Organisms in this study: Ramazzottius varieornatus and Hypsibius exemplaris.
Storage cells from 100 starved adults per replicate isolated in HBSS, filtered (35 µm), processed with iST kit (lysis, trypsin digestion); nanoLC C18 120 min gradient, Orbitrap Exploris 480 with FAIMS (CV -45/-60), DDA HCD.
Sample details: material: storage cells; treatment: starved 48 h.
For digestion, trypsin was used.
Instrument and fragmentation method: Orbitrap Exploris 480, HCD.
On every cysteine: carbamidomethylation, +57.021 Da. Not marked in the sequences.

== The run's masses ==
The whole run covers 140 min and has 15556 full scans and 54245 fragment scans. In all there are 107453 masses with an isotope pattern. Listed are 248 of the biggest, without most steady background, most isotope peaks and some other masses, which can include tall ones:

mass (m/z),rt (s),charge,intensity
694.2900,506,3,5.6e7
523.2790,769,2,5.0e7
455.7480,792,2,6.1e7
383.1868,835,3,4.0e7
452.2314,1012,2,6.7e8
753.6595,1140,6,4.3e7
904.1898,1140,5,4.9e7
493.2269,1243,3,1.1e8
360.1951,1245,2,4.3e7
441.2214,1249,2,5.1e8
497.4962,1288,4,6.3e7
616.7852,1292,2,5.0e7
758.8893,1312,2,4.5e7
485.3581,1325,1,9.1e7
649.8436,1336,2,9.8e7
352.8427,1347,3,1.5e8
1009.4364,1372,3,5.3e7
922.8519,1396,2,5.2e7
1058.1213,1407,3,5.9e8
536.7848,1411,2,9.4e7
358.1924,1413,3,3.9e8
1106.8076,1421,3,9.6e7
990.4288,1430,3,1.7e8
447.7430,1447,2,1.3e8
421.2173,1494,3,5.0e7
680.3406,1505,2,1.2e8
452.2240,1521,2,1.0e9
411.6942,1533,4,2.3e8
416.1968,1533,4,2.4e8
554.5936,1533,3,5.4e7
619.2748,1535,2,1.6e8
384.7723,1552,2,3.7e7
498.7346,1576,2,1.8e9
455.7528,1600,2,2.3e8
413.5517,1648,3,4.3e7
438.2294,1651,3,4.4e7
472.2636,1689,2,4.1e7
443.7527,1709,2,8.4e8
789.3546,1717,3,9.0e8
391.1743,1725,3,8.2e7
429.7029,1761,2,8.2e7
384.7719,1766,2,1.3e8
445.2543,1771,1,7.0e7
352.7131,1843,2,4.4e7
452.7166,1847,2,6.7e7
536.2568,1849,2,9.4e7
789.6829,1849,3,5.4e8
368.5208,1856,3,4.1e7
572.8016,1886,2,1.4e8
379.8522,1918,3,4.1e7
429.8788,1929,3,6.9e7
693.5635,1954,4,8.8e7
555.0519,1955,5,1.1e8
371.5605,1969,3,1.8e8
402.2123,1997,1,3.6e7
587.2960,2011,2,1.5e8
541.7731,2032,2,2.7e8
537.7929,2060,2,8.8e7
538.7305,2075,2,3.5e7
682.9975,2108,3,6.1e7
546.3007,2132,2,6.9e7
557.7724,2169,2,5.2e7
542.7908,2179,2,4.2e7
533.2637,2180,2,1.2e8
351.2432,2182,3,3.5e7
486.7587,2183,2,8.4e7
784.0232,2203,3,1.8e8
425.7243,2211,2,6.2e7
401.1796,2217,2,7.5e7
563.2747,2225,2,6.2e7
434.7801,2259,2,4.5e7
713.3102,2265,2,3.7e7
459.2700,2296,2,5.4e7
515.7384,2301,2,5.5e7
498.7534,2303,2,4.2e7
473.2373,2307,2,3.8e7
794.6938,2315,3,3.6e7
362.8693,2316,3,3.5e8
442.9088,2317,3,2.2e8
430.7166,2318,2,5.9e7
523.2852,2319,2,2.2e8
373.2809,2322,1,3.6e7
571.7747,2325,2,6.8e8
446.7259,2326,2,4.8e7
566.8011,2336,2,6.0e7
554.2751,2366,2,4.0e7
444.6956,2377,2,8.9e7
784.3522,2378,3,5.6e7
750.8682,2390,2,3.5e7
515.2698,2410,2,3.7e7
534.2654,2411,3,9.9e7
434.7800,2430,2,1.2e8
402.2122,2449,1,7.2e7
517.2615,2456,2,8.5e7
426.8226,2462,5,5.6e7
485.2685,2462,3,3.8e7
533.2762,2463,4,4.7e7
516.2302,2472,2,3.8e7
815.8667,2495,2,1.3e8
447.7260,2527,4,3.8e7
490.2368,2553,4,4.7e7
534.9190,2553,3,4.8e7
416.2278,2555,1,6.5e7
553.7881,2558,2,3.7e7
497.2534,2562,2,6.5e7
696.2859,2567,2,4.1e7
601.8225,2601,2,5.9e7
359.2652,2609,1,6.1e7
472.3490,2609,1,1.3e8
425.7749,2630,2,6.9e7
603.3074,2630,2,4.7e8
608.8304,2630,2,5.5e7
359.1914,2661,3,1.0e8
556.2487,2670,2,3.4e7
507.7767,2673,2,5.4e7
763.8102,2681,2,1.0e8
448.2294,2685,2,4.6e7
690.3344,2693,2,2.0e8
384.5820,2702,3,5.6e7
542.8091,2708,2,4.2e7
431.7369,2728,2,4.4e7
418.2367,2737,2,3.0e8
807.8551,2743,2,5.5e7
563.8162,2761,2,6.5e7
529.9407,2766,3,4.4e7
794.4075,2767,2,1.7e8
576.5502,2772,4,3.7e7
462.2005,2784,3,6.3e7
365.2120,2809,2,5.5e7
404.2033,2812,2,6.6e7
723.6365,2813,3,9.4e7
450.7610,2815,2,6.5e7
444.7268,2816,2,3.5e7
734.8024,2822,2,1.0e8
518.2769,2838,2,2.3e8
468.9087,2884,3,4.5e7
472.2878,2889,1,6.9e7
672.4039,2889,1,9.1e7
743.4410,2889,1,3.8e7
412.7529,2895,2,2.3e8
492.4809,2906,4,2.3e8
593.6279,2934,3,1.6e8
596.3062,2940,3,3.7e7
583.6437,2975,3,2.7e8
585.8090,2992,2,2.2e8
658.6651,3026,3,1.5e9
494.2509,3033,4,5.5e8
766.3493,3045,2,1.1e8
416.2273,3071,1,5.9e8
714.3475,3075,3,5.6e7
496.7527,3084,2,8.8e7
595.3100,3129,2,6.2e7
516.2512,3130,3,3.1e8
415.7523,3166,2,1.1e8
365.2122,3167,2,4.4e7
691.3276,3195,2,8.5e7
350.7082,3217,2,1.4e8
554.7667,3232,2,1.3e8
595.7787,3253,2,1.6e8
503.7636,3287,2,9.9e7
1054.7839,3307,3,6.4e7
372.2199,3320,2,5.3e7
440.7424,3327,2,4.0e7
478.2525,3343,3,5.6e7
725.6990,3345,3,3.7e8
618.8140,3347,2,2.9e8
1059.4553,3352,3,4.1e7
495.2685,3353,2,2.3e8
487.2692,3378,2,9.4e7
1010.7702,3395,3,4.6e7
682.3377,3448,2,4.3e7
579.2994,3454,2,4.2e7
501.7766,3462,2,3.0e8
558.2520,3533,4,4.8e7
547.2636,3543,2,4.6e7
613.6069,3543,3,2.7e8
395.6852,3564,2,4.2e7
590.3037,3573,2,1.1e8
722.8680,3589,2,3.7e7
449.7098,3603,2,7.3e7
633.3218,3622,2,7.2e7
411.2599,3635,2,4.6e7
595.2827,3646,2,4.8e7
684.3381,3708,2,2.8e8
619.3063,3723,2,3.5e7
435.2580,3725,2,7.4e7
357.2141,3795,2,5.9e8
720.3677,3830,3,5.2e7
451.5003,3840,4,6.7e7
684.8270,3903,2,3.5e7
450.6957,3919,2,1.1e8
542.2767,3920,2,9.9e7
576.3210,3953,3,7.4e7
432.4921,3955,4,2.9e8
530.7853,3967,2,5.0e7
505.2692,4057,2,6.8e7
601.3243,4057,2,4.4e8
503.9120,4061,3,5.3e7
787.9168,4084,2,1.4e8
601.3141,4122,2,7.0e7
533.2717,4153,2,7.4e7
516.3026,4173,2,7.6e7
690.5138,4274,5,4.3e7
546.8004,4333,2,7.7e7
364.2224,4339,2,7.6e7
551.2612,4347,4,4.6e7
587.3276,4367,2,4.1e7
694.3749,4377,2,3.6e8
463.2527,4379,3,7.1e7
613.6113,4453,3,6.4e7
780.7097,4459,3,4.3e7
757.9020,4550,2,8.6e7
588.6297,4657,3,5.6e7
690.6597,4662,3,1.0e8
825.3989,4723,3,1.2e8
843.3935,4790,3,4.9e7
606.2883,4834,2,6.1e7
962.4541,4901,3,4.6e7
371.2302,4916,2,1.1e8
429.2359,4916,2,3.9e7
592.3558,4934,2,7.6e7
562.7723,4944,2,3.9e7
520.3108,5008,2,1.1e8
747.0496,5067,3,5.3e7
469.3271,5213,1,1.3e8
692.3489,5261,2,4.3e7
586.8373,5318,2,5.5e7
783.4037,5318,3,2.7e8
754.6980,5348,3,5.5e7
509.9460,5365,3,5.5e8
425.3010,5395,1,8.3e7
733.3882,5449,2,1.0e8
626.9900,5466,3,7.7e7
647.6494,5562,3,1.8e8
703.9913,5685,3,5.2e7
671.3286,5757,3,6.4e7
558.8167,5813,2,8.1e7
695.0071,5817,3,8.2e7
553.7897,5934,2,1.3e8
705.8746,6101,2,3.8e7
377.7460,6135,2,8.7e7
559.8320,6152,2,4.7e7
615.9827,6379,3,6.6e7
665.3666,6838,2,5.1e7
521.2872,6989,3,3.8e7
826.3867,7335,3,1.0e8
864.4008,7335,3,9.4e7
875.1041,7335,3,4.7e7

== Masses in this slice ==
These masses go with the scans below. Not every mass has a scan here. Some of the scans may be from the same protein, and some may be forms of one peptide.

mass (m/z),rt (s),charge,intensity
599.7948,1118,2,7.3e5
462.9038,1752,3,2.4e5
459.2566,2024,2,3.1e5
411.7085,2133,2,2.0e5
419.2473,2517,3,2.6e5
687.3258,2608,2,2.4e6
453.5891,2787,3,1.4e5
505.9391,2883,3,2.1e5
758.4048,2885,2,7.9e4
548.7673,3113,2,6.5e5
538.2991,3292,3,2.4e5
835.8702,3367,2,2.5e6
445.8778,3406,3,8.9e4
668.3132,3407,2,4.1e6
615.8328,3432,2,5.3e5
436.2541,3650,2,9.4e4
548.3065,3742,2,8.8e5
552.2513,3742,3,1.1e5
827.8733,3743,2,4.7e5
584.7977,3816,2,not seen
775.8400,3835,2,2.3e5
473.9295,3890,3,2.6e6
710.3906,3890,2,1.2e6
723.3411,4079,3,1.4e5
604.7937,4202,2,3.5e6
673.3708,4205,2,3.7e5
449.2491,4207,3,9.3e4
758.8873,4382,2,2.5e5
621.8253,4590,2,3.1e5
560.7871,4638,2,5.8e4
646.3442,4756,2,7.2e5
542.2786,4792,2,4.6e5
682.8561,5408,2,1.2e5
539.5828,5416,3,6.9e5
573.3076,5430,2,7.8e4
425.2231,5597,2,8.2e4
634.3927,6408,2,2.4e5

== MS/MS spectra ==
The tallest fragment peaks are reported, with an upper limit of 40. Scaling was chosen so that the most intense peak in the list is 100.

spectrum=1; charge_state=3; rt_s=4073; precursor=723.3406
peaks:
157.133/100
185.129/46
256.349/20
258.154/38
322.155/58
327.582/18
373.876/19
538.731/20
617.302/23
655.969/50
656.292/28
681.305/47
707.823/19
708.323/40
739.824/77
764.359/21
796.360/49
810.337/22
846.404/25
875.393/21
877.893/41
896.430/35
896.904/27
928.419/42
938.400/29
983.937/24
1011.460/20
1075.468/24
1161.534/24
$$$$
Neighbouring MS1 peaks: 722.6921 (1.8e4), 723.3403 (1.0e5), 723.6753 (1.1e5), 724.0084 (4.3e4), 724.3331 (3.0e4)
Peaks accounted for:
| m/z | ion |
|---|---|
| 322.155 | y2 +M[Oxidation]R |
| 681.305 | y5 +PFD |
| 810.337 | y6 +E |
| 938.400 | y7 +Q |
| 1075.468 | y8 +H |
| 739.824 | y12^2 |
| 796.360 | y13^2 +I |
| 877.893 | y14^2 +Y |
| 928.419 | y15^2 +T |
| 185.129 | b2 +AL |
| 258.154 | y2-64 |
| 617.302 | y5-64 |
| 1011.460 | y8-64 |
| 707.823 | y12-64^2 |
| 764.359 | y13-64^2 |
| 983.937 | y16-17^2 |
| 157.133 | a2 |
Peptide call: ALQTYISNTTHQEPFDM[Oxidation]R [0.99]

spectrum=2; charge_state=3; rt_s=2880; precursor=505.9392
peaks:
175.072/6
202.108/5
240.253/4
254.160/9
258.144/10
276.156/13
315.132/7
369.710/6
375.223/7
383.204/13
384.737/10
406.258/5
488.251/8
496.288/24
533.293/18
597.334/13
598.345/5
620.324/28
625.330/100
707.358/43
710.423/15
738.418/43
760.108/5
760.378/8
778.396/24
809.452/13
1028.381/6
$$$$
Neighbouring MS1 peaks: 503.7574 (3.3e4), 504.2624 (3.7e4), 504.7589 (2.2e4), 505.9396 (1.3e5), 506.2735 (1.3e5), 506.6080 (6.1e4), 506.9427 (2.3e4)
Peaks accounted for:
| m/z | ion |
|---|---|
| 276.156 | y2 +EK |
| 375.223 | y3 +V |
| 533.293 | y5 +SA |
| 620.324 | y6 +S |
| 707.358 | y7 +S |
| 778.396 | y8 +A |
| 254.160 | b2 +RP |
| 383.204 | b3 +E |
| 496.288 | b4 +L |
| 625.330 | b5 +E |
| 738.418 | b6 +L |
| 369.710 | b6^2 |
| 809.452 | b7 +A |
| 258.144 | y2-18 |
| 760.378 | y8-18 |
| 597.334 | a5 |
| 710.423 | a6 |
| 175.072 | internal-SS |
Peptide call: RPELELASSSAVEK [0.99]

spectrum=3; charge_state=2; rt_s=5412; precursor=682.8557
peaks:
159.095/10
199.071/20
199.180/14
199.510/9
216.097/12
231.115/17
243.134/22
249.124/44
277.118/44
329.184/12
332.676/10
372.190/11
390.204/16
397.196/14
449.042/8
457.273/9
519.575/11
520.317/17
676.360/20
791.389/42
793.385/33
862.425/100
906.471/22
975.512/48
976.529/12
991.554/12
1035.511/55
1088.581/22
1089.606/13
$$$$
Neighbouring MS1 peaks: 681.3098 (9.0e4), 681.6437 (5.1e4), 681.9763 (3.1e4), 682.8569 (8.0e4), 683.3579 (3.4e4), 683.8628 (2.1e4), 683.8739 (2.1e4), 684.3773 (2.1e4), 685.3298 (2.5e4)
Peaks accounted for:
| m/z | ion |
|---|---|
| 676.360 | y6 |
| 791.389 | y7 +D |
| 862.425 | y8 +A |
| 975.512 | y9 +L |
| 1088.581 | y10 +L |
| 277.118 | b2 +EF |
| 390.204 | b3 +L |
| 372.190 | b3-18 |
| 249.124 | a2 |
| 243.134 | internal-EL |
Peptide call: EFLLADSATELR [0.90]

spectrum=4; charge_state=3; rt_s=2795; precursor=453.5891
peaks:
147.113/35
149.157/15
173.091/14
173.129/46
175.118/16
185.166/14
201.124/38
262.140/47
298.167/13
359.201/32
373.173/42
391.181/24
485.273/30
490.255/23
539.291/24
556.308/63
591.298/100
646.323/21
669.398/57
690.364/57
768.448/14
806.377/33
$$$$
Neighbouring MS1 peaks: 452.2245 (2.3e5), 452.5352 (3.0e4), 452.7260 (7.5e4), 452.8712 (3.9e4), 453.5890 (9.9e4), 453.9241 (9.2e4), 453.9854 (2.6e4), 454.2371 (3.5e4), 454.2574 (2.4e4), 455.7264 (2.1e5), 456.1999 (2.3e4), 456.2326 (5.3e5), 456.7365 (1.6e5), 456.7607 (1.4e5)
Peaks accounted for:
| m/z | ion |
|---|---|
| 147.113 | y1 +K |
| 262.140 | y2 +D |
| 391.181 | y3 +E |
| 490.255 | y4 +V |
| 591.298 | y5 +T |
| 690.364 | y6 +V |
| 485.273 | b4 |
| 556.308 | b5 +A |
| 669.398 | b6 +I |
| 768.448 | b7 +V |
| 373.173 | y3-18 |
| 539.291 | b5-17 |
| 173.129 | internal-VT-28 |
| 201.124 | internal-VT |
Peptide call: KLNEAIVTVEDK [0.99]

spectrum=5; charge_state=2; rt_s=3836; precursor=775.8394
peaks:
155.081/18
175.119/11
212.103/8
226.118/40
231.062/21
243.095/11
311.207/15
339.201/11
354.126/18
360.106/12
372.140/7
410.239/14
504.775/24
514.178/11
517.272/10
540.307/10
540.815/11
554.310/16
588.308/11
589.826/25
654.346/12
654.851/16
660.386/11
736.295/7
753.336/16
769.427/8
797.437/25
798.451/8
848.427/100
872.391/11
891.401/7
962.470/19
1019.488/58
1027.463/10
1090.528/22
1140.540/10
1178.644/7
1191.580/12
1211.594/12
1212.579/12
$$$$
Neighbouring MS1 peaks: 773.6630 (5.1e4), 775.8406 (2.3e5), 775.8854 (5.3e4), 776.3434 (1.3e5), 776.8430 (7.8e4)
Peaks accounted for:
| m/z | ion |
|---|---|
| 175.119 | y1 +R |
| 517.272 | y4 +NLD |
| 588.308 | y5 +A |
| 848.427 | y7 +PY |
| 962.470 | y8 +N |
| 1019.488 | y9 +G |
| 1090.528 | y10 +A |
| 1191.580 | y11 +T |
| 231.062 | b2 +DD |
| 360.106 | b3 +E |
| 514.178 | b5-18 |
| 212.103 | internal-NP |
Peptide call: DDETAGNPYANLDR [0.99]

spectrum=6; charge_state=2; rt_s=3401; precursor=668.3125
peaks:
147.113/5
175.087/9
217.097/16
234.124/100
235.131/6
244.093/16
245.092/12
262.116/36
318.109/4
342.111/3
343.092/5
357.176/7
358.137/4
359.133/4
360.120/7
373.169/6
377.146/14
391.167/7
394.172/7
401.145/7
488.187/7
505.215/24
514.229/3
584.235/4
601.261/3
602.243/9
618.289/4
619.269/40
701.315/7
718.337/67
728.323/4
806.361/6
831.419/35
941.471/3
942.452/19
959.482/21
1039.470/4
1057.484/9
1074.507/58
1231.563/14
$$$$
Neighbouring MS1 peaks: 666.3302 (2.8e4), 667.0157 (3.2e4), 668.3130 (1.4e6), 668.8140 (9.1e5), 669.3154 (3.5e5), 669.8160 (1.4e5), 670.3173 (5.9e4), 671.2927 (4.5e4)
Peaks accounted for:
| m/z | ion |
|---|---|
| 147.113 | y1 +K |
| 619.269 | y5 |
| 718.337 | y6 +V |
| 831.419 | y7 +I |
| 959.482 | y8 +Q |
| 1074.507 | y9 +D |
| 262.116 | b2 +NF |
| 377.146 | b3 +D |
| 618.289 | b5 +QI |
| 373.169 | y3-18 |
| 602.243 | y5-17 |
| 701.315 | y6-17 |
| 941.471 | y8-18 |
| 942.452 | y8-17 |
| 1057.484 | y9-17 |
| 245.092 | b2-17 |
| 359.133 | b3-18 |
| 360.120 | b3-17 |
| 601.261 | b5-17 |
| 234.124 | a2 |
| 244.093 | internal-DQ |
| 357.176 | internal-DQI |
| 358.137 | internal-NNE |
Peptide call: NFDQIVNNEDK [0.99]

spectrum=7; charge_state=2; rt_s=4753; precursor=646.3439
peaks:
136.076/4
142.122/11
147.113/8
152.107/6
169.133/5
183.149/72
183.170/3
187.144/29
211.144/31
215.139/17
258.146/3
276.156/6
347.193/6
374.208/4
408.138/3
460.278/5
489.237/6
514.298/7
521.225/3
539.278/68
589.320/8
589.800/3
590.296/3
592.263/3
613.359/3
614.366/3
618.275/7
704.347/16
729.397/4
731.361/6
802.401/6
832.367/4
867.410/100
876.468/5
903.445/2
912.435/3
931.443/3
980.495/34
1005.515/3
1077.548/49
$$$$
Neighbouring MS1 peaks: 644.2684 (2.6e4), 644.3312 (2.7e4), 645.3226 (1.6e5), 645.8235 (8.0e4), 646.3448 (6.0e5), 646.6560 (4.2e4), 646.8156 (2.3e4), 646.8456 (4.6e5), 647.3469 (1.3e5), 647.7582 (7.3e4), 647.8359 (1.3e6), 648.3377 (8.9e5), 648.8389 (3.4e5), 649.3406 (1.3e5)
Peaks accounted for:
| m/z | ion |
|---|---|
| 147.113 | y1 +K |
| 276.156 | y2 +E |
| 347.193 | y3 +A |
| 460.278 | y4 +L |
| 589.320 | y5 +E |
| 704.347 | y6 +D |
| 867.410 | y7 +Y |
| 980.495 | y8 +I |
| 1077.548 | y9 +P |
| 539.278 | y9^2 |
| 589.800 | y10^2 +T |
| 215.139 | b2 +LT |
| 258.146 | y2-18 |
| 187.144 | a2 |
| 183.149 | internal-PI-28 |
| 211.144 | internal-PI |
| 374.208 | internal-PIY |
| 408.138 | internal-YDE |
| 489.237 | internal-PIYD |
| 521.225 | internal-IYDE |
| 618.275 | internal-PIYDE |
| 731.361 | internal-PIYDEL |
| 136.076 | imm Y |
| 590.296 | y10^2 iso1 |
Peptide call: LTPIYDELAEK [0.99]

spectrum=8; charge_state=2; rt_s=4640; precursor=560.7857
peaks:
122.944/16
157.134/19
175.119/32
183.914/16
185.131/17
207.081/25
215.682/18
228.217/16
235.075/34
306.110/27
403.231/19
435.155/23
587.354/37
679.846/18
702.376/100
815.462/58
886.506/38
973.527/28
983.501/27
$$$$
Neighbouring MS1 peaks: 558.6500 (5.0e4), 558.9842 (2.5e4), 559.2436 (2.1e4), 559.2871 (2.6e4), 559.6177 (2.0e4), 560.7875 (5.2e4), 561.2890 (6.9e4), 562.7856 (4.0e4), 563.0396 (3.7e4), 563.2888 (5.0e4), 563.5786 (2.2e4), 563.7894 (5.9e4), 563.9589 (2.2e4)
Peaks accounted for:
| m/z | ion |
|---|---|
| 175.119 | y1 +R |
| 403.231 | y3 +ID |
| 587.354 | y5 +AI |
| 702.376 | y6 +D |
| 815.462 | y7 +I |
| 886.506 | y8 +A |
| 973.527 | y9 +S |
| 235.075 | b2 +M[Oxidation]S |
| 306.110 | b3 +A |
| 207.081 | a2 |
Peptide call: M[Oxidation]SAIDAIIDR [0.99]

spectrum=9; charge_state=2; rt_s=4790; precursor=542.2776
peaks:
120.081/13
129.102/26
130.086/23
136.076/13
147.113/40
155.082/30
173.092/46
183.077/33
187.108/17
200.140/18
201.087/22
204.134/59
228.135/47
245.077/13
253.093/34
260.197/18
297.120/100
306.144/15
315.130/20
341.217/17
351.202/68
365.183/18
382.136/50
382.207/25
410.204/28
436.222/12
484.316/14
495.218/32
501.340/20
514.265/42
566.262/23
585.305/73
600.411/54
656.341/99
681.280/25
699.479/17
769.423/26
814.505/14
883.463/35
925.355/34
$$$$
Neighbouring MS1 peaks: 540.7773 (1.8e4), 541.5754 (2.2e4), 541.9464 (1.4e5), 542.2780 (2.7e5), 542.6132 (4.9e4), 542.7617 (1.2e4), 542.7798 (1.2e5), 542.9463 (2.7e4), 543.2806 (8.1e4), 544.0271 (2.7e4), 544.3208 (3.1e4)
Peaks accounted for:
| m/z | ion |
|---|---|
| 147.113 | y1 +K |
| 204.134 | y2 +G |
| 351.202 | y3 +F |
| 514.265 | y4 +Y |
| 585.305 | y5 +A |
| 656.341 | y6 +A |
| 769.423 | y7 +L |
| 883.463 | y8 +N |
| 201.087 | b2 +EA |
| 315.130 | b3 +N |
| 129.102 | y1-18 |
| 130.086 | y1-17 |
| 187.108 | y2-17 |
| 183.077 | b2-18 |
| 297.120 | b3-18 |
| 410.204 | b4-18 |
| 173.092 | a2 |
| 200.140 | internal-NL-28 |
| 228.135 | internal-NL |
| 306.144 | internal-AAY |
| 120.081 | imm F |
| 136.076 | imm Y |
Peptide call: EANLAAYFGK [0.99]
Further peaks fit a co-eluting peptide: DHELADEDVVQIIK (3+, m/z 541.95): b2 253.093, y2 260.197, b3 382.136, b4 495.218, y4 501.340, y5 600.411, b6 681.280, y6 699.479, y7 814.505, b8 925.355

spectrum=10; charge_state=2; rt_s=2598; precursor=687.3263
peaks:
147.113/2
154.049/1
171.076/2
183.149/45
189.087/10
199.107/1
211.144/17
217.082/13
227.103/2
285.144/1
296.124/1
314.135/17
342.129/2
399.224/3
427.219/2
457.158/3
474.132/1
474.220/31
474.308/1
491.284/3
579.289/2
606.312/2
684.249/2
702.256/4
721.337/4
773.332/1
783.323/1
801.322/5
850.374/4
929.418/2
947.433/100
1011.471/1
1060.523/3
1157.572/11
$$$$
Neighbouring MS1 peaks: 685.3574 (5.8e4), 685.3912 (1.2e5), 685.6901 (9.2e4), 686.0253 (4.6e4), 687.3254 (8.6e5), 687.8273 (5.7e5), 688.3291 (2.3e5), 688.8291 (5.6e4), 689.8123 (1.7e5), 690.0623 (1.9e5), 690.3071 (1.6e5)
Peaks accounted for:
| m/z | ion |
|---|---|
| 147.113 | y1 +K |
| 491.284 | y5 |
| 606.312 | y6 +D |
| 721.337 | y7 +D |
| 850.374 | y8 +E |
| 947.433 | y9 +P |
| 474.220 | y9^2 |
| 1060.523 | y10 +I |
| 1157.572 | y11 +P |
| 579.289 | y11^2 |
| 217.082 | b2 +SE |
| 314.135 | b3 +P |
| 427.219 | b4 +I |
| 929.418 | y9-18 |
| 296.124 | b3-18 |
| 189.087 | a2 |
| 399.224 | a4 |
| 183.149 | internal-PI-28 |
| 199.107 | internal-EP-28 |
| 211.144 | internal-PI |
| 227.103 | internal-EP |
| 342.129 | internal-PED |
| 457.158 | internal-PEDD |
Peptide call: SEPIPEDDSSAVK [0.99]

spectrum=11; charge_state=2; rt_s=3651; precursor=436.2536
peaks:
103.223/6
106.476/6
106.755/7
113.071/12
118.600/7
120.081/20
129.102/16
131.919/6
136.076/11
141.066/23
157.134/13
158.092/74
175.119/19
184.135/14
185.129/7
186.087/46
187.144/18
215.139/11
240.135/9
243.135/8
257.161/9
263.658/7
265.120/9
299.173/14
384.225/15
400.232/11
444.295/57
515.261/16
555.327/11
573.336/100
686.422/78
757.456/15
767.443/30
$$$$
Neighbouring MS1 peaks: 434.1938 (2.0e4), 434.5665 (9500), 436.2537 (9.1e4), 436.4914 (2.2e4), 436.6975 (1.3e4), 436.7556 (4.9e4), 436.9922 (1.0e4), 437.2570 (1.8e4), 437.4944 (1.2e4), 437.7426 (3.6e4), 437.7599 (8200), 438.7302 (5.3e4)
Peaks accounted for:
| m/z | ion |
|---|---|
| 175.119 | y1 +R |
| 444.295 | y4 +GLV |
| 573.336 | y5 +E |
| 686.422 | y6 +L |
| 757.456 | y7 +A |
| 186.087 | b2 +NA |
| 299.173 | b3 +L |
| 257.161 | y2-17 |
| 555.327 | y5-18 |
| 158.092 | a2 |
| 157.134 | internal-AL-28 |
| 185.129 | internal-AL |
| 215.139 | internal-LE-28 |
| 243.135 | internal-LE |
Peptide call: NALEGLVR [0.90]

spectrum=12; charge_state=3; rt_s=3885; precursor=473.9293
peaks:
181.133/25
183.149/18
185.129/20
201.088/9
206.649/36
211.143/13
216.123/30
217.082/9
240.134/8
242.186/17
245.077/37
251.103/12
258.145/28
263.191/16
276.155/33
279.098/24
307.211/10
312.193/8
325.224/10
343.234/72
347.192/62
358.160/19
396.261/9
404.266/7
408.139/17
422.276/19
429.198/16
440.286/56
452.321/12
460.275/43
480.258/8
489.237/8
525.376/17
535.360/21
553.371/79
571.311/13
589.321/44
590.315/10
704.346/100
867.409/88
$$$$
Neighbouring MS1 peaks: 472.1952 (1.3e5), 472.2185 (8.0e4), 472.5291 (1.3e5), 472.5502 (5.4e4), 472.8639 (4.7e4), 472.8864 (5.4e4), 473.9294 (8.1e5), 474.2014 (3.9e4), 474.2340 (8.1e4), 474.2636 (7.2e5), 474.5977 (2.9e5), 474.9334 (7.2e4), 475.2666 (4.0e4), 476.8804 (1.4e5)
Relative to scan 7, the neutral mass is about 128.09 Da heavier. The peaks in common include scan 7's y2, y3, y4, y5, y6 and y7. Moved by the same mass: that scan's b2 to 343.234 (b3 here).
Peaks accounted for:
| m/z | ion |
|---|---|
| 276.155 | y2 +EK |
| 347.192 | y3 +A |
| 460.275 | y4 +L |
| 589.321 | y5 +E |
| 704.346 | y6 +D |
| 867.409 | y7 +Y |
| 242.186 | b2 +KL |
| 343.234 | b3 +T |
| 440.286 | b4 +P |
| 553.371 | b5 +I |
| 258.145 | y2-18 |
| 571.311 | y5-18 |
| 325.224 | b3-18 |
| 422.276 | b4-18 |
| 535.360 | b5-18 |
| 525.376 | a5 |
| 183.149 | internal-PI-28 |
| 185.129 | internal-LA |
| 201.088 | internal-AE |
| 211.143 | internal-PI |
| 217.082 | internal-DE-28 |
| 245.077 | internal-DE |
| 251.103 | internal-YD-28 |
| 279.098 | internal-YD |
| 312.193 | internal-LTP |
| 358.160 | internal-DEL |
| 408.139 | internal-YDE |
| 429.198 | internal-DELA |
| 489.237 | internal-PIYD |
Peptide call: KLTPIYDELAEK [0.99]

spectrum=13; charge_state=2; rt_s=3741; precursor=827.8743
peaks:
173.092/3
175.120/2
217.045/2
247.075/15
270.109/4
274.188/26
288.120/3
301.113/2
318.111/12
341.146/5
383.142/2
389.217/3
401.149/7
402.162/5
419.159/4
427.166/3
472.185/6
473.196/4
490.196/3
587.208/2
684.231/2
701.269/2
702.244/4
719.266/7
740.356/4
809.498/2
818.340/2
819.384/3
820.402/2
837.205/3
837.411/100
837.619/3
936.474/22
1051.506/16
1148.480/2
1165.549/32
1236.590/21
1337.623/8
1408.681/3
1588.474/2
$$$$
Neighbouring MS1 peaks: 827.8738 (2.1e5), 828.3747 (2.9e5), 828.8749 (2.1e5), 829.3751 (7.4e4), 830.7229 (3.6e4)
Peaks accounted for:
| m/z | ion |
|---|---|
| 175.120 | y1 +R |
| 274.188 | y2 +V |
| 389.217 | y3 +D |
| 740.356 | y6 +STY |
| 837.411 | y7 +P |
| 936.474 | y8 +V |
| 1051.506 | y9 +D |
| 1165.549 | y10 +N |
| 1236.590 | y11 +A |
| 1337.623 | y12 +T |
| 1408.681 | y13 +A |
| 247.075 | b2 +MD |
| 318.111 | b3 +A |
| 419.159 | b4 +T |
| 490.196 | b5 +A |
| 719.266 | b7 +ND |
| 818.340 | b8 +V |
| 401.149 | b4-18 |
| 472.185 | b5-18 |
| 587.208 | b6-17 |
| 702.244 | b7-17 |
| 173.092 | internal-AT |
| 270.109 | internal-DAT-18 |
| 288.120 | internal-DAT |
| 301.113 | internal-AND |
| 402.162 | internal-TAND |
Peptide call: MDATANDVPSTYDVR [0.99]

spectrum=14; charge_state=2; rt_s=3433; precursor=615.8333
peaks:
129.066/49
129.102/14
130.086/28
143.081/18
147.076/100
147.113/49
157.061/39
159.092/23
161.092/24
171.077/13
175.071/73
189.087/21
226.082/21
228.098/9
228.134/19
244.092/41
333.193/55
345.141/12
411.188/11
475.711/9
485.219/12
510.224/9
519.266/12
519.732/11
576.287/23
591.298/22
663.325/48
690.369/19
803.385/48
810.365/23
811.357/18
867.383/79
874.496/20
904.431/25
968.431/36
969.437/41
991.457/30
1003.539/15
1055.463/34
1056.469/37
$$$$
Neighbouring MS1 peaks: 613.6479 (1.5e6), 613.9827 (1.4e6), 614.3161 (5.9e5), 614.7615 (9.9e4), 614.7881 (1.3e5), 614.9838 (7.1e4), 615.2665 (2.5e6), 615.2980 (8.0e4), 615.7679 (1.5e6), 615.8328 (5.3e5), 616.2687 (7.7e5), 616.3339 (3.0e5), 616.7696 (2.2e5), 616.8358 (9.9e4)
Against scan 4, this peptide measures about 128.09 Da lighter. Shared peaks include that scan's y1, y5 and y6.
Peaks accounted for:
| m/z | ion |
|---|---|
| 147.113 | y1 +K |
| 591.298 | y5 |
| 690.369 | y6 +V |
| 874.496 | y8 +AI |
| 1003.539 | y9 +E |
| 228.134 | b2 +LN |
| 129.102 | y1-18 |
| 130.086 | y1-17 |
| 411.188 | b4-17 |
Peptide call: LNEAIVTVEDK [0.99]

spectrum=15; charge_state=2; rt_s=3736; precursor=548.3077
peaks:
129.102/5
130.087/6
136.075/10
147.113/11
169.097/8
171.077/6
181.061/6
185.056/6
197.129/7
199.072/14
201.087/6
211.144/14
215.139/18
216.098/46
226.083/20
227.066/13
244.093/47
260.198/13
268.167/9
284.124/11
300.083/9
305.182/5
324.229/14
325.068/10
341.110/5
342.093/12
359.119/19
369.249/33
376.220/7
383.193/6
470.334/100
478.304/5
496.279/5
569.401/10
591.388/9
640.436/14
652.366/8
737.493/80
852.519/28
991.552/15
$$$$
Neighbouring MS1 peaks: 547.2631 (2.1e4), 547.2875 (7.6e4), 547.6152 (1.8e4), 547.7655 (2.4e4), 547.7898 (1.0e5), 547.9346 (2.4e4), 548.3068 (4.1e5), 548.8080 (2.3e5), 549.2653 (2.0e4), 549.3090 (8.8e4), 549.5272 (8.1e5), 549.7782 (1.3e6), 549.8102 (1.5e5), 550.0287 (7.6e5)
Peaks accounted for:
| m/z | ion |
|---|---|
| 147.113 | y1 +K |
| 260.198 | y2 +I |
| 470.334 | y4 +PL |
| 569.401 | y5 +V |
| 640.436 | y6 +A |
| 737.493 | y7 +P |
| 369.249 | y7^2 |
| 852.519 | y8 +D |
| 244.093 | b2 +NE |
| 359.119 | b3 +D |
| 129.102 | y1-18 |
| 130.087 | y1-17 |
| 226.083 | b2-18 |
| 227.066 | b2-17 |
| 341.110 | b3-18 |
| 342.093 | b3-17 |
| 216.098 | a2 |
| 169.097 | internal-PA |
| 197.129 | internal-VP |
| 211.144 | internal-PL |
| 268.167 | internal-PAV |
| 284.124 | internal-DPA |
| 324.229 | internal-PLI |
| 383.193 | internal-DPAV |
| 478.304 | internal-PAVPL |
| 591.388 | internal-PAVPLI |
Peptide call: NEDPAVPLIK [0.99]

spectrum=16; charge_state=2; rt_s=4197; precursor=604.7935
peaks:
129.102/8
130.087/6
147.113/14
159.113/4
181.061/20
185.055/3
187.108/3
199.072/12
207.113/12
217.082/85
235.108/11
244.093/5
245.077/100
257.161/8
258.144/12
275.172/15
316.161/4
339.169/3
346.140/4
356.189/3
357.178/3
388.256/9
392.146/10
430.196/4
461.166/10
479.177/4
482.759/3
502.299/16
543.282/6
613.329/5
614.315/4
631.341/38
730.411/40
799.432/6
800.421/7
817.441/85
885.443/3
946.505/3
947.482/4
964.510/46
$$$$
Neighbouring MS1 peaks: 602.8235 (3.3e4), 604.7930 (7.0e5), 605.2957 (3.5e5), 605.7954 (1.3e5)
Peaks accounted for:
| m/z | ion |
|---|---|
| 147.113 | y1 +K |
| 275.172 | y2 +Q |
| 388.256 | y3 +L |
| 502.299 | y4 +N |
| 631.341 | y5 +E |
| 730.411 | y6 +V |
| 817.441 | y7 +S |
| 964.510 | y8 +F |
| 482.759 | y8^2 |
| 245.077 | b2 +DE |
| 392.146 | b3 +F |
| 479.177 | b4 +S |
| 129.102 | y1-18 |
| 130.087 | y1-17 |
| 257.161 | y2-18 |
| 258.144 | y2-17 |
| 613.329 | y5-18 |
| 614.315 | y5-17 |
| 799.432 | y7-18 |
| 800.421 | y7-17 |
| 946.505 | y8-18 |
| 947.482 | y8-17 |
| 461.166 | b4-18 |
| 217.082 | a2 |
| 159.113 | internal-SV-28 |
| 187.108 | internal-SV |
| 207.113 | internal-FS-28 |
| 235.108 | internal-FS |
| 244.093 | internal-EN |
| 339.169 | internal-ENL-18 |
| 357.178 | internal-ENL |
| 430.196 | internal-SVEN |
Peptide call: DEFSVENLQK [0.99]

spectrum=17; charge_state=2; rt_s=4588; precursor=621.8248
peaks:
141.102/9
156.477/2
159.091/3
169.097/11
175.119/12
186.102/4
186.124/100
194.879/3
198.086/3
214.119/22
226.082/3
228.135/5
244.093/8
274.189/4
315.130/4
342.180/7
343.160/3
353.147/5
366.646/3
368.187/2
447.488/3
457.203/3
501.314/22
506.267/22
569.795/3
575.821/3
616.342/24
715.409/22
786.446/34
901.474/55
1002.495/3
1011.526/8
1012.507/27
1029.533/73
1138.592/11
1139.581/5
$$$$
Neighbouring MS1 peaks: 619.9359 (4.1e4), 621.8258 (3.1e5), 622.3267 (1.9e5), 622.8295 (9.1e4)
Peaks accounted for:
| m/z | ion |
|---|---|
| 175.119 | y1 +R |
| 274.189 | y2 +V |
| 501.314 | y4 +NL |
| 616.342 | y5 +D |
| 715.409 | y6 +V |
| 786.446 | y7 +A |
| 901.474 | y8 +D |
| 1029.533 | y9 +Q |
| 214.119 | b2 +NV |
| 342.180 | b3 +Q |
| 457.203 | b4 +D |
| 1011.526 | y9-18 |
| 1012.507 | y9-17 |
| 506.267 | y9-18^2 |
| 186.124 | a2 |
| 228.135 | internal-VQ |
| 244.093 | internal-QD |
| 315.130 | internal-QDA |
| 343.160 | internal-VQD |
Peptide call: NVQDAVDNLVR [0.99]

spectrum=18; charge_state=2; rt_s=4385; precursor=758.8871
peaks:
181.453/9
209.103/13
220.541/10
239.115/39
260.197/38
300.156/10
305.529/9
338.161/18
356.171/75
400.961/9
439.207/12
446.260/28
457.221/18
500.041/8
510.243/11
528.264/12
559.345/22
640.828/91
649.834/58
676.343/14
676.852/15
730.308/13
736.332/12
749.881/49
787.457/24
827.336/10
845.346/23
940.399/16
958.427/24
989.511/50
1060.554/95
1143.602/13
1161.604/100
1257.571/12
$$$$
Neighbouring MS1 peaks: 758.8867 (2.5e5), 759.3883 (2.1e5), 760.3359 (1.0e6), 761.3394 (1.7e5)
Peaks accounted for:
| m/z | ion |
|---|---|
| 260.197 | y2 +LK |
| 446.260 | y4 +GE |
| 559.345 | y5 +L |
| 787.457 | y7 +DI |
| 989.511 | y9 +SD |
| 1060.554 | y10 +A |
| 1161.604 | y11 +T |
| 649.834 | y12^2 +H |
| 356.171 | b3 +FAH |
| 457.221 | b4 +T |
| 528.264 | b5 +A |
| 730.308 | b7 +SD |
| 845.346 | b8 +D |
| 958.427 | b9 +I |
| 1257.571 | b12 +LGE |
| 1143.602 | y11-18 |
| 640.828 | y12-18^2 |
| 676.343 | y13-18^2 |
| 338.161 | b3-18 |
| 439.207 | b4-18 |
| 510.243 | b5-18 |
| 827.336 | b8-18 |
| 940.399 | b9-18 |
| 749.881 | p-18^2 |
| 209.103 | internal-AH |
| 239.115 | internal-HT |
| 300.156 | internal-LGE |
Peptide call: FAHTASDDILGELK [0.99]

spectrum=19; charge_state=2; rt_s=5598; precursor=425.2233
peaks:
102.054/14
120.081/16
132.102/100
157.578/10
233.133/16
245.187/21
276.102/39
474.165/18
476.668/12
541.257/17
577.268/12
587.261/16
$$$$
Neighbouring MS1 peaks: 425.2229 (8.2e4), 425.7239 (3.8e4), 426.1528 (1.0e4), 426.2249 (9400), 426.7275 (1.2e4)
Peaks accounted for:
| m/z | ion |
|---|---|
| 132.102 | y1 +L |
| 245.187 | y2 +L |
| 276.102 | b3 +GAM[Oxidation] |
| 587.261 | b6-18 |
| 102.054 | imm E |
Peptide call: GAM[Oxidation]ISELL [0.65] / something else [0.35]

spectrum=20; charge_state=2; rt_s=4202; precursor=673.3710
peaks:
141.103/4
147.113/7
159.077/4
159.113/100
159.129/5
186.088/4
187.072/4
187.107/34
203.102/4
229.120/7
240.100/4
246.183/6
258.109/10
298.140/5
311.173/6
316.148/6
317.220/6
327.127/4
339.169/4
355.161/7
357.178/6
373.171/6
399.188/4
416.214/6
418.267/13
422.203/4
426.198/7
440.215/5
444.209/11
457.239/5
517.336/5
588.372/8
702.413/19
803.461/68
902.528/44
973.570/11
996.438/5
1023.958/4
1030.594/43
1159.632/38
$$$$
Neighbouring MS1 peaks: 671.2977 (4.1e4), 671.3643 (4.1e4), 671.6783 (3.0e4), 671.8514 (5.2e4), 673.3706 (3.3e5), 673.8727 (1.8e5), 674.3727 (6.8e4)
Peaks accounted for:
| m/z | ion |
|---|---|
| 147.113 | y1 +K |
| 246.183 | y2 +V |
| 317.220 | y3 +A |
| 418.267 | y4 +T |
| 517.336 | y5 +V |
| 588.372 | y6 +A |
| 702.413 | y7 +N |
| 803.461 | y8 +T |
| 902.528 | y9 +V |
| 973.570 | y10 +A |
| 1030.594 | y11 +G |
| 1159.632 | y12 +E |
| 187.107 | b2 +SV |
| 316.148 | b3 +E |
| 373.171 | b4 +G |
| 444.209 | b5 +A |
| 298.140 | b3-18 |
| 355.161 | b4-18 |
| 426.198 | b5-18 |
| 159.113 | a2 |
| 416.214 | a5 |
| 159.077 | internal-EG-28 |
| 186.088 | internal-NA |
| 187.072 | internal-EG |
| 229.120 | internal-VE |
| 240.100 | internal-EGA-18 |
| 258.109 | internal-EGA |
| 357.178 | internal-VEGA |
Peptide call: SVEGAVTNAVTAVK [0.99]

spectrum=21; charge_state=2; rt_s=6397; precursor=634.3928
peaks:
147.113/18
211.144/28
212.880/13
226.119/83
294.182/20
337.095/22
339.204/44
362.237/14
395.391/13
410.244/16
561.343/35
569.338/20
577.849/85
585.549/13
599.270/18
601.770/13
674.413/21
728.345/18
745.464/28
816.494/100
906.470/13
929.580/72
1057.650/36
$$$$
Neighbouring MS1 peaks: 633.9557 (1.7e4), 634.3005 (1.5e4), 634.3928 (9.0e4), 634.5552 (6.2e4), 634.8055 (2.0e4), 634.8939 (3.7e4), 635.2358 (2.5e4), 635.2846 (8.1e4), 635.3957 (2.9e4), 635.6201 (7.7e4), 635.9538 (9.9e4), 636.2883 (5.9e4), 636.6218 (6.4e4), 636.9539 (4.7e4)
Peaks accounted for:
| m/z | ion |
|---|---|
| 147.113 | y1 +K |
| 294.182 | y2 +F |
| 561.343 | y5 +GPL |
| 674.413 | y6 +L |
| 745.464 | y7 +A |
| 816.494 | y8 +A |
| 929.580 | y9 +I |
| 1057.650 | y10 +Q |
| 577.849 | y11^2 +P |
| 211.144 | b2 +IP |
| 339.204 | b3 +Q |
| 569.338 | y11-17^2 |
| 226.119 | internal-PQ |
Peptide call: IPQIAALGPLFK [0.99]

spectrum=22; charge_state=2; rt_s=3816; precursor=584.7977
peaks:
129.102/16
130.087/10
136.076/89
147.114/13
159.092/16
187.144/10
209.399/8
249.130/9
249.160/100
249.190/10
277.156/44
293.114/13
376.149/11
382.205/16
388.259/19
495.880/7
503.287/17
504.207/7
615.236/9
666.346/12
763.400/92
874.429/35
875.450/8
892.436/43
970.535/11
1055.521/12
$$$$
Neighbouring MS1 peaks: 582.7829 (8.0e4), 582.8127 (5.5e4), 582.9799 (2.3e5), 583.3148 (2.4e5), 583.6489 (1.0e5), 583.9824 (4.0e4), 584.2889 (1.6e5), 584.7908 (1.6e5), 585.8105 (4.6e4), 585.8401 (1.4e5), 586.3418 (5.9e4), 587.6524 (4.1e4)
Peaks accounted for:
| m/z | ion |
|---|---|
| 147.114 | y1 +K |
| 388.259 | y4 +AGI |
| 503.287 | y5 +D |
| 666.346 | y6 +Y |
| 763.400 | y7 +P |
| 382.205 | y7^2 |
| 892.436 | y8 +E |
| 1055.521 | y9 +Y |
| 277.156 | b2 +LY |
| 129.102 | y1-18 |
| 130.087 | y1-17 |
| 874.429 | y8-18 |
| 249.160 | a2 |
| 293.114 | internal-YE |
| 376.149 | internal-PYD |
| 136.076 | imm Y |
Peptide call: LYEPYDAGIK [0.99]

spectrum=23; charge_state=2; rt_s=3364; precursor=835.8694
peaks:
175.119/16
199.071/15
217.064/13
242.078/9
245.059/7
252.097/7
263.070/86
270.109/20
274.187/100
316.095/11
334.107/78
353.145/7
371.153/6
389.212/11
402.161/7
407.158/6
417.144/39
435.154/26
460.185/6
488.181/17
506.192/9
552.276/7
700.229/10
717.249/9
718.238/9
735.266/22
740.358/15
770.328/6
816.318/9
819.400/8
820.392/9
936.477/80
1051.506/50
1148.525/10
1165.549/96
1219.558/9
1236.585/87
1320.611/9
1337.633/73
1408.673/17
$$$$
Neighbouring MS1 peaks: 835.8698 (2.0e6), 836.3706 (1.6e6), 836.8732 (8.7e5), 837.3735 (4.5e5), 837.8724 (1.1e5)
Relative to scan 13, this peptide measures about 15.99 Da heavier. Recurring here: scan 13's y3, y6, y8, y9, y10, y11, y12 and y13. Moved by the same mass: scan 13's b2 to 263.070, b3 to 334.107, b4 to 435.154, b5 to 506.192, b7 to 735.266.
Peaks accounted for:
| m/z | ion |
|---|---|
| 175.119 | y1 +R |
| 274.187 | y2 +V |
| 389.212 | y3 +D |
| 552.276 | y4 +Y |
| 740.358 | y6 +ST |
| 936.477 | y8 +VP |
| 1051.506 | y9 +D |
| 1165.549 | y10 +N |
| 1236.585 | y11 +A |
| 1337.633 | y12 +T |
| 1408.673 | y13 +A |
| 263.070 | b2 +M[Oxidation]D |
| 334.107 | b3 +A |
| 435.154 | b4 +T |
| 506.192 | b5 +A |
| 735.266 | b7 +ND |
| 819.400 | y7-18 |
| 1148.525 | y10-17 |
| 1219.558 | y11-17 |
| 1320.611 | y12-17 |
| 199.071 | b2-64 |
| 245.059 | b2-18 |
| 270.109 | b3-64 |
| 316.095 | b3-18 |
| 371.153 | b4-64 |
| 417.144 | b4-18 |
| 488.181 | b5-18 |
| 717.249 | b7-18 |
| 718.238 | b7-17 |
| 770.328 | b8-64 |
| 816.318 | b8-18 |
| 407.158 | a4 |
| 402.161 | internal-TAND |
Peptide call: M[Oxidation]DATANDVPSTYDVR [0.99]

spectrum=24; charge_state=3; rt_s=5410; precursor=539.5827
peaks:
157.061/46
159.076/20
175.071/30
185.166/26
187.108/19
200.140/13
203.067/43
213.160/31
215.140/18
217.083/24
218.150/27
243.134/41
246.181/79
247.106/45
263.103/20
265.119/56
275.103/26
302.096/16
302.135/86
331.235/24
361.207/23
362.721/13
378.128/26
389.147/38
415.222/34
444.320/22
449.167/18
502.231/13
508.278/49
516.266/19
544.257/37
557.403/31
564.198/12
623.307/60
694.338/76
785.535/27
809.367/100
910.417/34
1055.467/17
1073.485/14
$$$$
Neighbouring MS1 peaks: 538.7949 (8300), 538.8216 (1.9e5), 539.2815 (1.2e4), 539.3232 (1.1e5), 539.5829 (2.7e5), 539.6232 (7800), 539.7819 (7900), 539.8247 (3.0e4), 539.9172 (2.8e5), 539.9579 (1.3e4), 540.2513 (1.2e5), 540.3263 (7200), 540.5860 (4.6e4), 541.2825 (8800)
Peaks accounted for:
| m/z | ion |
|---|---|
| 246.181 | y2 +VK |
| 361.207 | y3 +D |
| 508.278 | y4 +F |
| 623.307 | y5 +D |
| 694.338 | y6 +A |
| 809.367 | y7 +D |
| 910.417 | y8 +T |
| 1073.485 | y9 +Y |
| 203.067 | b2 +SD |
| 302.135 | b3 +V |
| 415.222 | b4 +L |
| 544.257 | b5 +E |
| 1055.467 | y9-18 |
| 175.071 | a2 |
| 516.266 | a5 |
| 185.166 | internal-VL-28 |
| 213.160 | internal-VL |
| 215.140 | internal-LE-28 |
| 217.083 | internal-TD |
| 243.134 | internal-LE |
| 247.106 | internal-YT-18 |
| 263.103 | internal-DF |
| 265.119 | internal-YT |
| 302.096 | internal-DAD |
| 378.128 | internal-DFD |
| 449.167 | internal-DADF |
Peptide call: SDVLEYTDADFDVK [0.99]

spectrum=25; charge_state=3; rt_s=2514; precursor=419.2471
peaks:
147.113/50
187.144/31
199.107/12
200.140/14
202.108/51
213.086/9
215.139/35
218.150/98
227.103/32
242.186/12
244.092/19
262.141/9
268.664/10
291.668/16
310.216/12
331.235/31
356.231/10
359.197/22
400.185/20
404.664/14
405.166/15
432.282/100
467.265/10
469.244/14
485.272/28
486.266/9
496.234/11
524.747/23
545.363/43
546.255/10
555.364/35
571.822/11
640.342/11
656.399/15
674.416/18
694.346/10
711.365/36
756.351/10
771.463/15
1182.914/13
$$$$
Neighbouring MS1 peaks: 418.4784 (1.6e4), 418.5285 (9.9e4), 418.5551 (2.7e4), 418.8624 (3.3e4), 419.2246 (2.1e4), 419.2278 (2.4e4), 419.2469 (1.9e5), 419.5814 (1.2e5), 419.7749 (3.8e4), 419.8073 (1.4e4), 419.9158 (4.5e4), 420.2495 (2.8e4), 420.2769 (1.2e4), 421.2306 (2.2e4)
Peaks accounted for:
| m/z | ion |
|---|---|
| 147.113 | y1 +K |
| 218.150 | y2 +A |
| 331.235 | y3 +I |
| 432.282 | y4 +T |
| 545.363 | y5 +I |
| 674.416 | y6 +E |
| 771.463 | y7 +P |
| 571.822 | y10^2 +KNE |
| 242.186 | b2 +LK |
| 356.231 | b3 +N |
| 485.272 | b4 +E |
| 291.668 | b5^2 +P |
| 711.365 | b6 +E |
| 200.140 | y2-18 |
| 656.399 | y6-18 |
| 467.265 | b4-18 |
| 694.346 | b6-17 |
| 187.144 | internal-IT-28 |
| 199.107 | internal-EP-28 |
| 215.139 | internal-IT |
| 227.103 | internal-EP |
| 244.092 | internal-NE |
| 469.244 | internal-KNEP |
Peptide call: LKNEPEITIAK [0.99]

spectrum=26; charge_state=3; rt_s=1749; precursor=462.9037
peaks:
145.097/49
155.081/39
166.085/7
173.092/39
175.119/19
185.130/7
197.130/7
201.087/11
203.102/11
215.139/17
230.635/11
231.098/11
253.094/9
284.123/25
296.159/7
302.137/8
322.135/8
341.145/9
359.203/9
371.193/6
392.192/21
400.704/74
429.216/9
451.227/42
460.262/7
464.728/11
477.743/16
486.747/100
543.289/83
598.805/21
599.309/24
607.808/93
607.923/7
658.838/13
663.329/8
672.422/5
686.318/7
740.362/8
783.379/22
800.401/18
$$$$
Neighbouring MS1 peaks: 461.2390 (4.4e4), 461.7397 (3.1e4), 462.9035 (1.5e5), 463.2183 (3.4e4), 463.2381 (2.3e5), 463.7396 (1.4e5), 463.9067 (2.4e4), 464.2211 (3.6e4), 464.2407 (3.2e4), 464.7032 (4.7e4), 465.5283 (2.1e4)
Peaks accounted for:
| m/z | ion |
|---|---|
| 175.119 | y1 +R |
| 460.262 | y3 +RE |
| 230.635 | y3^2 |
| 800.401 | y7 |
| 400.704 | y7^2 |
| 451.227 | y8^2 +T |
| 486.747 | y9^2 +A |
| 543.289 | y10^2 +L |
| 607.808 | y11^2 +E |
| 173.092 | b2 +AT |
| 302.137 | b3 +E |
| 686.318 | y6-17 |
| 783.379 | y7-17 |
| 392.192 | y7-17^2 |
| 477.743 | y9-18^2 |
| 598.805 | y11-18^2 |
| 155.081 | b2-18 |
| 284.123 | b3-18 |
| 145.097 | a2 |
| 185.130 | internal-LA |
| 203.102 | internal-TE-28 |
| 231.098 | internal-TE |
| 341.145 | internal-PGAD |
| 599.309 | y11-18^2 iso1 |
Peptide call: ATELATPGADRER [0.99]

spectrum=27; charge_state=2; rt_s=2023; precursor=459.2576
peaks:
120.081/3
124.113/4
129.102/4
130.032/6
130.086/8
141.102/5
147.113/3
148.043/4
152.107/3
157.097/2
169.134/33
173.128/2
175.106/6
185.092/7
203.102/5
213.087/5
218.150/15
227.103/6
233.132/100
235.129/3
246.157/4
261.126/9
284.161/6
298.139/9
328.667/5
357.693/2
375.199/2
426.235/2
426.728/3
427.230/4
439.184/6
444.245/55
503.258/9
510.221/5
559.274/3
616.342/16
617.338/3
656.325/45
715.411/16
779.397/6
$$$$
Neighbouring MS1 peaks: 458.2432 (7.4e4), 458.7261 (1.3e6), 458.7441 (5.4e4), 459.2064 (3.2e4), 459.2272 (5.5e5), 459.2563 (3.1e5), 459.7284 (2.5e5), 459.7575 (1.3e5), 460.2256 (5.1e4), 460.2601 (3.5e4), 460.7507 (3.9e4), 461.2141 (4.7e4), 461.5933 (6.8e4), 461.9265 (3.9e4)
Peaks accounted for:
| m/z | ion |
|---|---|
| 246.157 | y2 +AR |
| 375.199 | y3 +E |
| 503.258 | y4 +Q |
| 616.342 | y5 +L |
| 715.411 | y6 +V |
| 203.102 | b2 +TT |
| 185.092 | b2-18 |
| 284.161 | b3-18 |
| 175.106 | a2 |
Peptide call: TTVLQEAR [0.99]

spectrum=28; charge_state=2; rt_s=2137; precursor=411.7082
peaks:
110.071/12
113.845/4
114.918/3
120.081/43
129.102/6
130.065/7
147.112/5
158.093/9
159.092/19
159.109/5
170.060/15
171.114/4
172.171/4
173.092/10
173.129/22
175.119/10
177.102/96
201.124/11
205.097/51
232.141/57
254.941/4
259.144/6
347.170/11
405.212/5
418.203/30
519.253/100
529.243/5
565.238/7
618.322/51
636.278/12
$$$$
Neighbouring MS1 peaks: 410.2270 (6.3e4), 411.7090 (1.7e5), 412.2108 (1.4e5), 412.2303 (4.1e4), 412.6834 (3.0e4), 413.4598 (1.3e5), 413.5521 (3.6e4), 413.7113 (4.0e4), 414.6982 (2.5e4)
Peaks accounted for:
| m/z | ion |
|---|---|
| 175.119 | y1 +R |
| 232.141 | y2 +G |
| 347.170 | y3 +D |
| 418.203 | y4 +A |
| 519.253 | y5 +T |
| 618.322 | y6 +V |
| 205.097 | b2 +GF |
| 405.212 | b4 +VT |
| 158.093 | y1-17 |
| 177.102 | a2 |
| 173.092 | internal-TA |
| 173.129 | internal-VT-28 |
| 201.124 | internal-VT |
| 120.081 | imm F |
Peptide call: GFVTADGR [0.99]

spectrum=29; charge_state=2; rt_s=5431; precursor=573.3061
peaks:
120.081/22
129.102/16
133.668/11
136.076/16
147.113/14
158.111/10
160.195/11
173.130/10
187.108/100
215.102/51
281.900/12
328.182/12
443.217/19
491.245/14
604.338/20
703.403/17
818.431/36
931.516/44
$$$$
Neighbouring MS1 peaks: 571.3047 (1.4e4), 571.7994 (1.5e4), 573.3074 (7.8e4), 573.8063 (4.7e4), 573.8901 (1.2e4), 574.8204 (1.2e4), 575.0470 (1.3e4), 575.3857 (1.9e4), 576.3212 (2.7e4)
Peaks accounted for:
| m/z | ion |
|---|---|
| 147.113 | y1 +K |
| 491.245 | y4 +ETN |
| 604.338 | y5 +L |
| 703.403 | y6 +V |
| 818.431 | y7 +D |
| 931.516 | y8 +L |
| 215.102 | b2 +DV |
| 328.182 | b3 +L |
| 443.217 | b4 +D |
| 129.102 | y1-18 |
| 187.108 | a2 |
Peptide call: DVLDVLETNK [0.99]

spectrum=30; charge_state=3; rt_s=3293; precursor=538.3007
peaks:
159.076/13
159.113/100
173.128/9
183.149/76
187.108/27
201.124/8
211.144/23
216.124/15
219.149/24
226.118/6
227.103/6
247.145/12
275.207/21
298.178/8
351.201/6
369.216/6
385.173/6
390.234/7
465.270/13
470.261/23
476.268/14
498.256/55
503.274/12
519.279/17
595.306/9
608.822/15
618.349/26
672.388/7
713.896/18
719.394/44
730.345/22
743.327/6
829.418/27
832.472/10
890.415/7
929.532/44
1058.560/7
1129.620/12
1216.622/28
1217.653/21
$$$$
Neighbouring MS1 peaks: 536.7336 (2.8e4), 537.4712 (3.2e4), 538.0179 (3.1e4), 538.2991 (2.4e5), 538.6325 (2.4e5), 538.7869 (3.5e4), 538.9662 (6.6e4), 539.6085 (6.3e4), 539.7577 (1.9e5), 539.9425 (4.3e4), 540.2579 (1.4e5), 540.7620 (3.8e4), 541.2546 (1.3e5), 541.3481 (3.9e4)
Peaks accounted for:
| m/z | ion |
|---|---|
| 275.207 | y2 +KK |
| 390.234 | y3 +D |
| 519.279 | y4 +E |
| 618.349 | y5 +V |
| 719.394 | y6 +T |
| 832.472 | y7 +L |
| 929.532 | y8 +P |
| 465.270 | y8^2 |
| 1058.560 | y9 +E |
| 1129.620 | y10 +A |
| 1216.622 | y11 +S |
| 608.822 | y11^2 |
| 713.896 | y13^2 +PI |
| 187.108 | b2 +SV |
| 351.201 | y6-18^2 |
| 159.113 | a2 |
| 159.076 | internal-SA |
| 173.128 | internal-IS-28 |
| 183.149 | internal-PI-28 |
| 201.124 | internal-IS |
| 211.144 | internal-PI |
| 227.103 | internal-EP |
| 298.178 | internal-PIS |
| 369.216 | internal-PISA |
| 385.173 | internal-SAEP |
| 498.256 | internal-PISAE |
| 595.306 | internal-PISAEP |
Peptide call: SVPISAEPLTVEDKK [0.99]

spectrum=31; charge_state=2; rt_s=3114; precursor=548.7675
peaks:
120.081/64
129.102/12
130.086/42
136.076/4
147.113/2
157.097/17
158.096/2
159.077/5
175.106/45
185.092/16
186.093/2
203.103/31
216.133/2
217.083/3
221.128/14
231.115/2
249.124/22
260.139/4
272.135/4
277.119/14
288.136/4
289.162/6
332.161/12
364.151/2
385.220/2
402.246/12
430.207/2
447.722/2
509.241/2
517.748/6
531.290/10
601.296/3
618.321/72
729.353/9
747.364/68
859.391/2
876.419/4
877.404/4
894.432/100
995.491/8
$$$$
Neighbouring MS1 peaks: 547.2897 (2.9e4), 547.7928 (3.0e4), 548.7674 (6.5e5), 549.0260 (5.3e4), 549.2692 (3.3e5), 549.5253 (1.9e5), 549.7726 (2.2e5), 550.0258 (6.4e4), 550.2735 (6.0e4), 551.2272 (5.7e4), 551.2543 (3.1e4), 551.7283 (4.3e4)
Peaks accounted for:
| m/z | ion |
|---|---|
| 289.162 | y2 +NR |
| 402.246 | y3 +L |
| 531.290 | y4 +E |
| 618.321 | y5 +S |
| 747.364 | y6 +E |
| 894.432 | y7 +F |
| 447.722 | y7^2 |
| 203.103 | b2 +TT |
| 272.135 | y2-17 |
| 385.220 | y3-17 |
| 601.296 | y5-17 |
| 729.353 | y6-18 |
| 876.419 | y7-18 |
| 877.404 | y7-17 |
| 185.092 | b2-18 |
| 332.161 | b3-18 |
| 175.106 | a2 |
| 217.083 | internal-ES |
| 221.128 | internal-TF-28 |
| 231.115 | internal-TF-18 |
| 249.124 | internal-TF |
| 277.119 | internal-FE |
| 364.151 | internal-FES |
| 120.081 | imm F |
Peptide call: TTFESELNR [0.99]

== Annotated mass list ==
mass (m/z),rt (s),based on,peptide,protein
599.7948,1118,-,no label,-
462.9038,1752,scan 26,ATELATPGADRER,Tumor protein D52 (A0A1D1VYC3)
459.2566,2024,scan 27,TTVLQEAR,Coatomer subunit gamma (A0A1D1URN3)
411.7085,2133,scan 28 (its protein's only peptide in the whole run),GFVTADGR,Protein quiver (A0A1D1UHJ5) (rests on one peptide)
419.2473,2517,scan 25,LKNEPEITIAK,Protein disulfide-isomerase (A0A1D1VIZ0)
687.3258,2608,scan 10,SEPIPEDDSSAVK,Protein disulfide-isomerase (A0A1D1VIZ0)
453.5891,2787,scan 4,KLNEAIVTVEDK,Tumor protein D52 (A0A1D1VYC3)
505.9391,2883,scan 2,RPELELASSSAVEK,Uncharacterized protein (A0A1D1W619)
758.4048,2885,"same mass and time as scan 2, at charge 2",RPELELASSSAVEK,Uncharacterized protein (A0A1D1W619)
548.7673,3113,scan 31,TTFESELNR,Tumor protein D52 (A0A1D1VYC3)
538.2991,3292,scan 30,SVPISAEPLTVEDKK,Coatomer subunit gamma (A0A1D1URN3)
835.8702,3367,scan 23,M[Oxidation]DATANDVPSTYDVR,Protein disulfide-isomerase (A0A1D1VIZ0)
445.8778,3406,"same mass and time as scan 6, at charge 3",NFDQIVNNEDK,Protein disulfide-isomerase (A0A1D1VIZ0)
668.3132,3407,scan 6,NFDQIVNNEDK,Protein disulfide-isomerase (A0A1D1VIZ0)
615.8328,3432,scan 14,LNEAIVTVEDK,Tumor protein D52 (A0A1D1VYC3)
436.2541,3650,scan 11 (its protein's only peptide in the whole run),NALEGLVR,Uncharacterized protein (A0A1D1W7S7) (rests on one peptide)
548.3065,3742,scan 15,NEDPAVPLIK,Protein disulfide-isomerase (A0A1D1VIZ0)
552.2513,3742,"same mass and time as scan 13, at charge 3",MDATANDVPSTYDVR,Protein disulfide-isomerase (A0A1D1VIZ0)
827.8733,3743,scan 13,MDATANDVPSTYDVR,Protein disulfide-isomerase (A0A1D1VIZ0)
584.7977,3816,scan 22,LYEPYDAGIK,Sulfhydryl oxidase (A0A1D1VVW8)
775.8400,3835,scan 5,DDETAGNPYANLDR,Coatomer subunit gamma (A0A1D1URN3)
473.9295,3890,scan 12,KLTPIYDELAEK,Protein disulfide-isomerase (A0A1D1VIZ0)
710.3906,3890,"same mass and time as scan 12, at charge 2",KLTPIYDELAEK,Protein disulfide-isomerase (A0A1D1VIZ0)
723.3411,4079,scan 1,ALQTYISNTTHQEPFDM[Oxidation]R,Coatomer subunit gamma (A0A1D1URN3)
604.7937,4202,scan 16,DEFSVENLQK,Protein disulfide-isomerase (A0A1D1VIZ0)
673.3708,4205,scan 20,SVEGAVTNAVTAVK,Tumor protein D52 (A0A1D1VYC3)
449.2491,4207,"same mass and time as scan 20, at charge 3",SVEGAVTNAVTAVK,Tumor protein D52 (A0A1D1VYC3)
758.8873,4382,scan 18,FAHTASDDILGELK,Protein disulfide-isomerase (A0A1D1VIZ0)
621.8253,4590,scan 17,NVQDAVDNLVR,Coatomer subunit gamma (A0A1D1URN3)
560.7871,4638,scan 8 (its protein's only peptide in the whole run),M[Oxidation]SAIDAIIDR,Uncharacterized protein (A0A1D1VAF5) (rests on one peptide)
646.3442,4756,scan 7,LTPIYDELAEK,Protein disulfide-isomerase (A0A1D1VIZ0)
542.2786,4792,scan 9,EANLAAYFGK,Dihydrolipoyl dehydrogenase (A0A1D1V3E0)
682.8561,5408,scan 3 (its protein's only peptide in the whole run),EFLLADSATELR,Trafficking protein particle complex subunit (A0A1D1VAM8) (rests on one peptide)
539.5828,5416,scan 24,SDVLEYTDADFDVK,Protein disulfide-isomerase (A0A1D1VIZ0)
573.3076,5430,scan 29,DVLDVLETNK,Sulfhydryl oxidase (A0A1D1VVW8)
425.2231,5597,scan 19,GAM[Oxidation]ISELL (uncertain),"SUEL-type lectin domain-containing protein (A0A1D1UP24), if the peptide is right"
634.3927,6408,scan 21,IPQIAALGPLFK,Coatomer subunit gamma (A0A1D1URN3)

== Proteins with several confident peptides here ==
- Scans 1, 5, 17, 21, 27 and 30: 6 peptides of Coatomer subunit gamma (RvY_01622-1, A0A1D1URN3). These scans cover residues 12-33, 568-600, 648-659 and 824-834 of its 902 residues.
- Scans 4, 14, 20, 26 and 31: 5 peptides of Tumor protein D52 (RvY_14005-1, A0A1D1VYC3). These scans cover residues 113-124, 171-184 and 187-208 of its 227 residues.
- Scans 6, 7, 10, 12, 13, 15, 16, 18, 23, 24 and 25: 10 peptides of Protein disulfide-isomerase (RvY_09956-1, A0A1D1VIZ0). These scans cover residues 28-41, 76-85, 187-200, 341-350, 366-378, 384-394 and 410-447 of its 503 residues.
- Scans 22 and 29: 2 peptides of Sulfhydryl oxidase (RvY_14298-1, A0A1D1VVW8). These scans cover residues 26-35 and 151-160 of its 578 residues.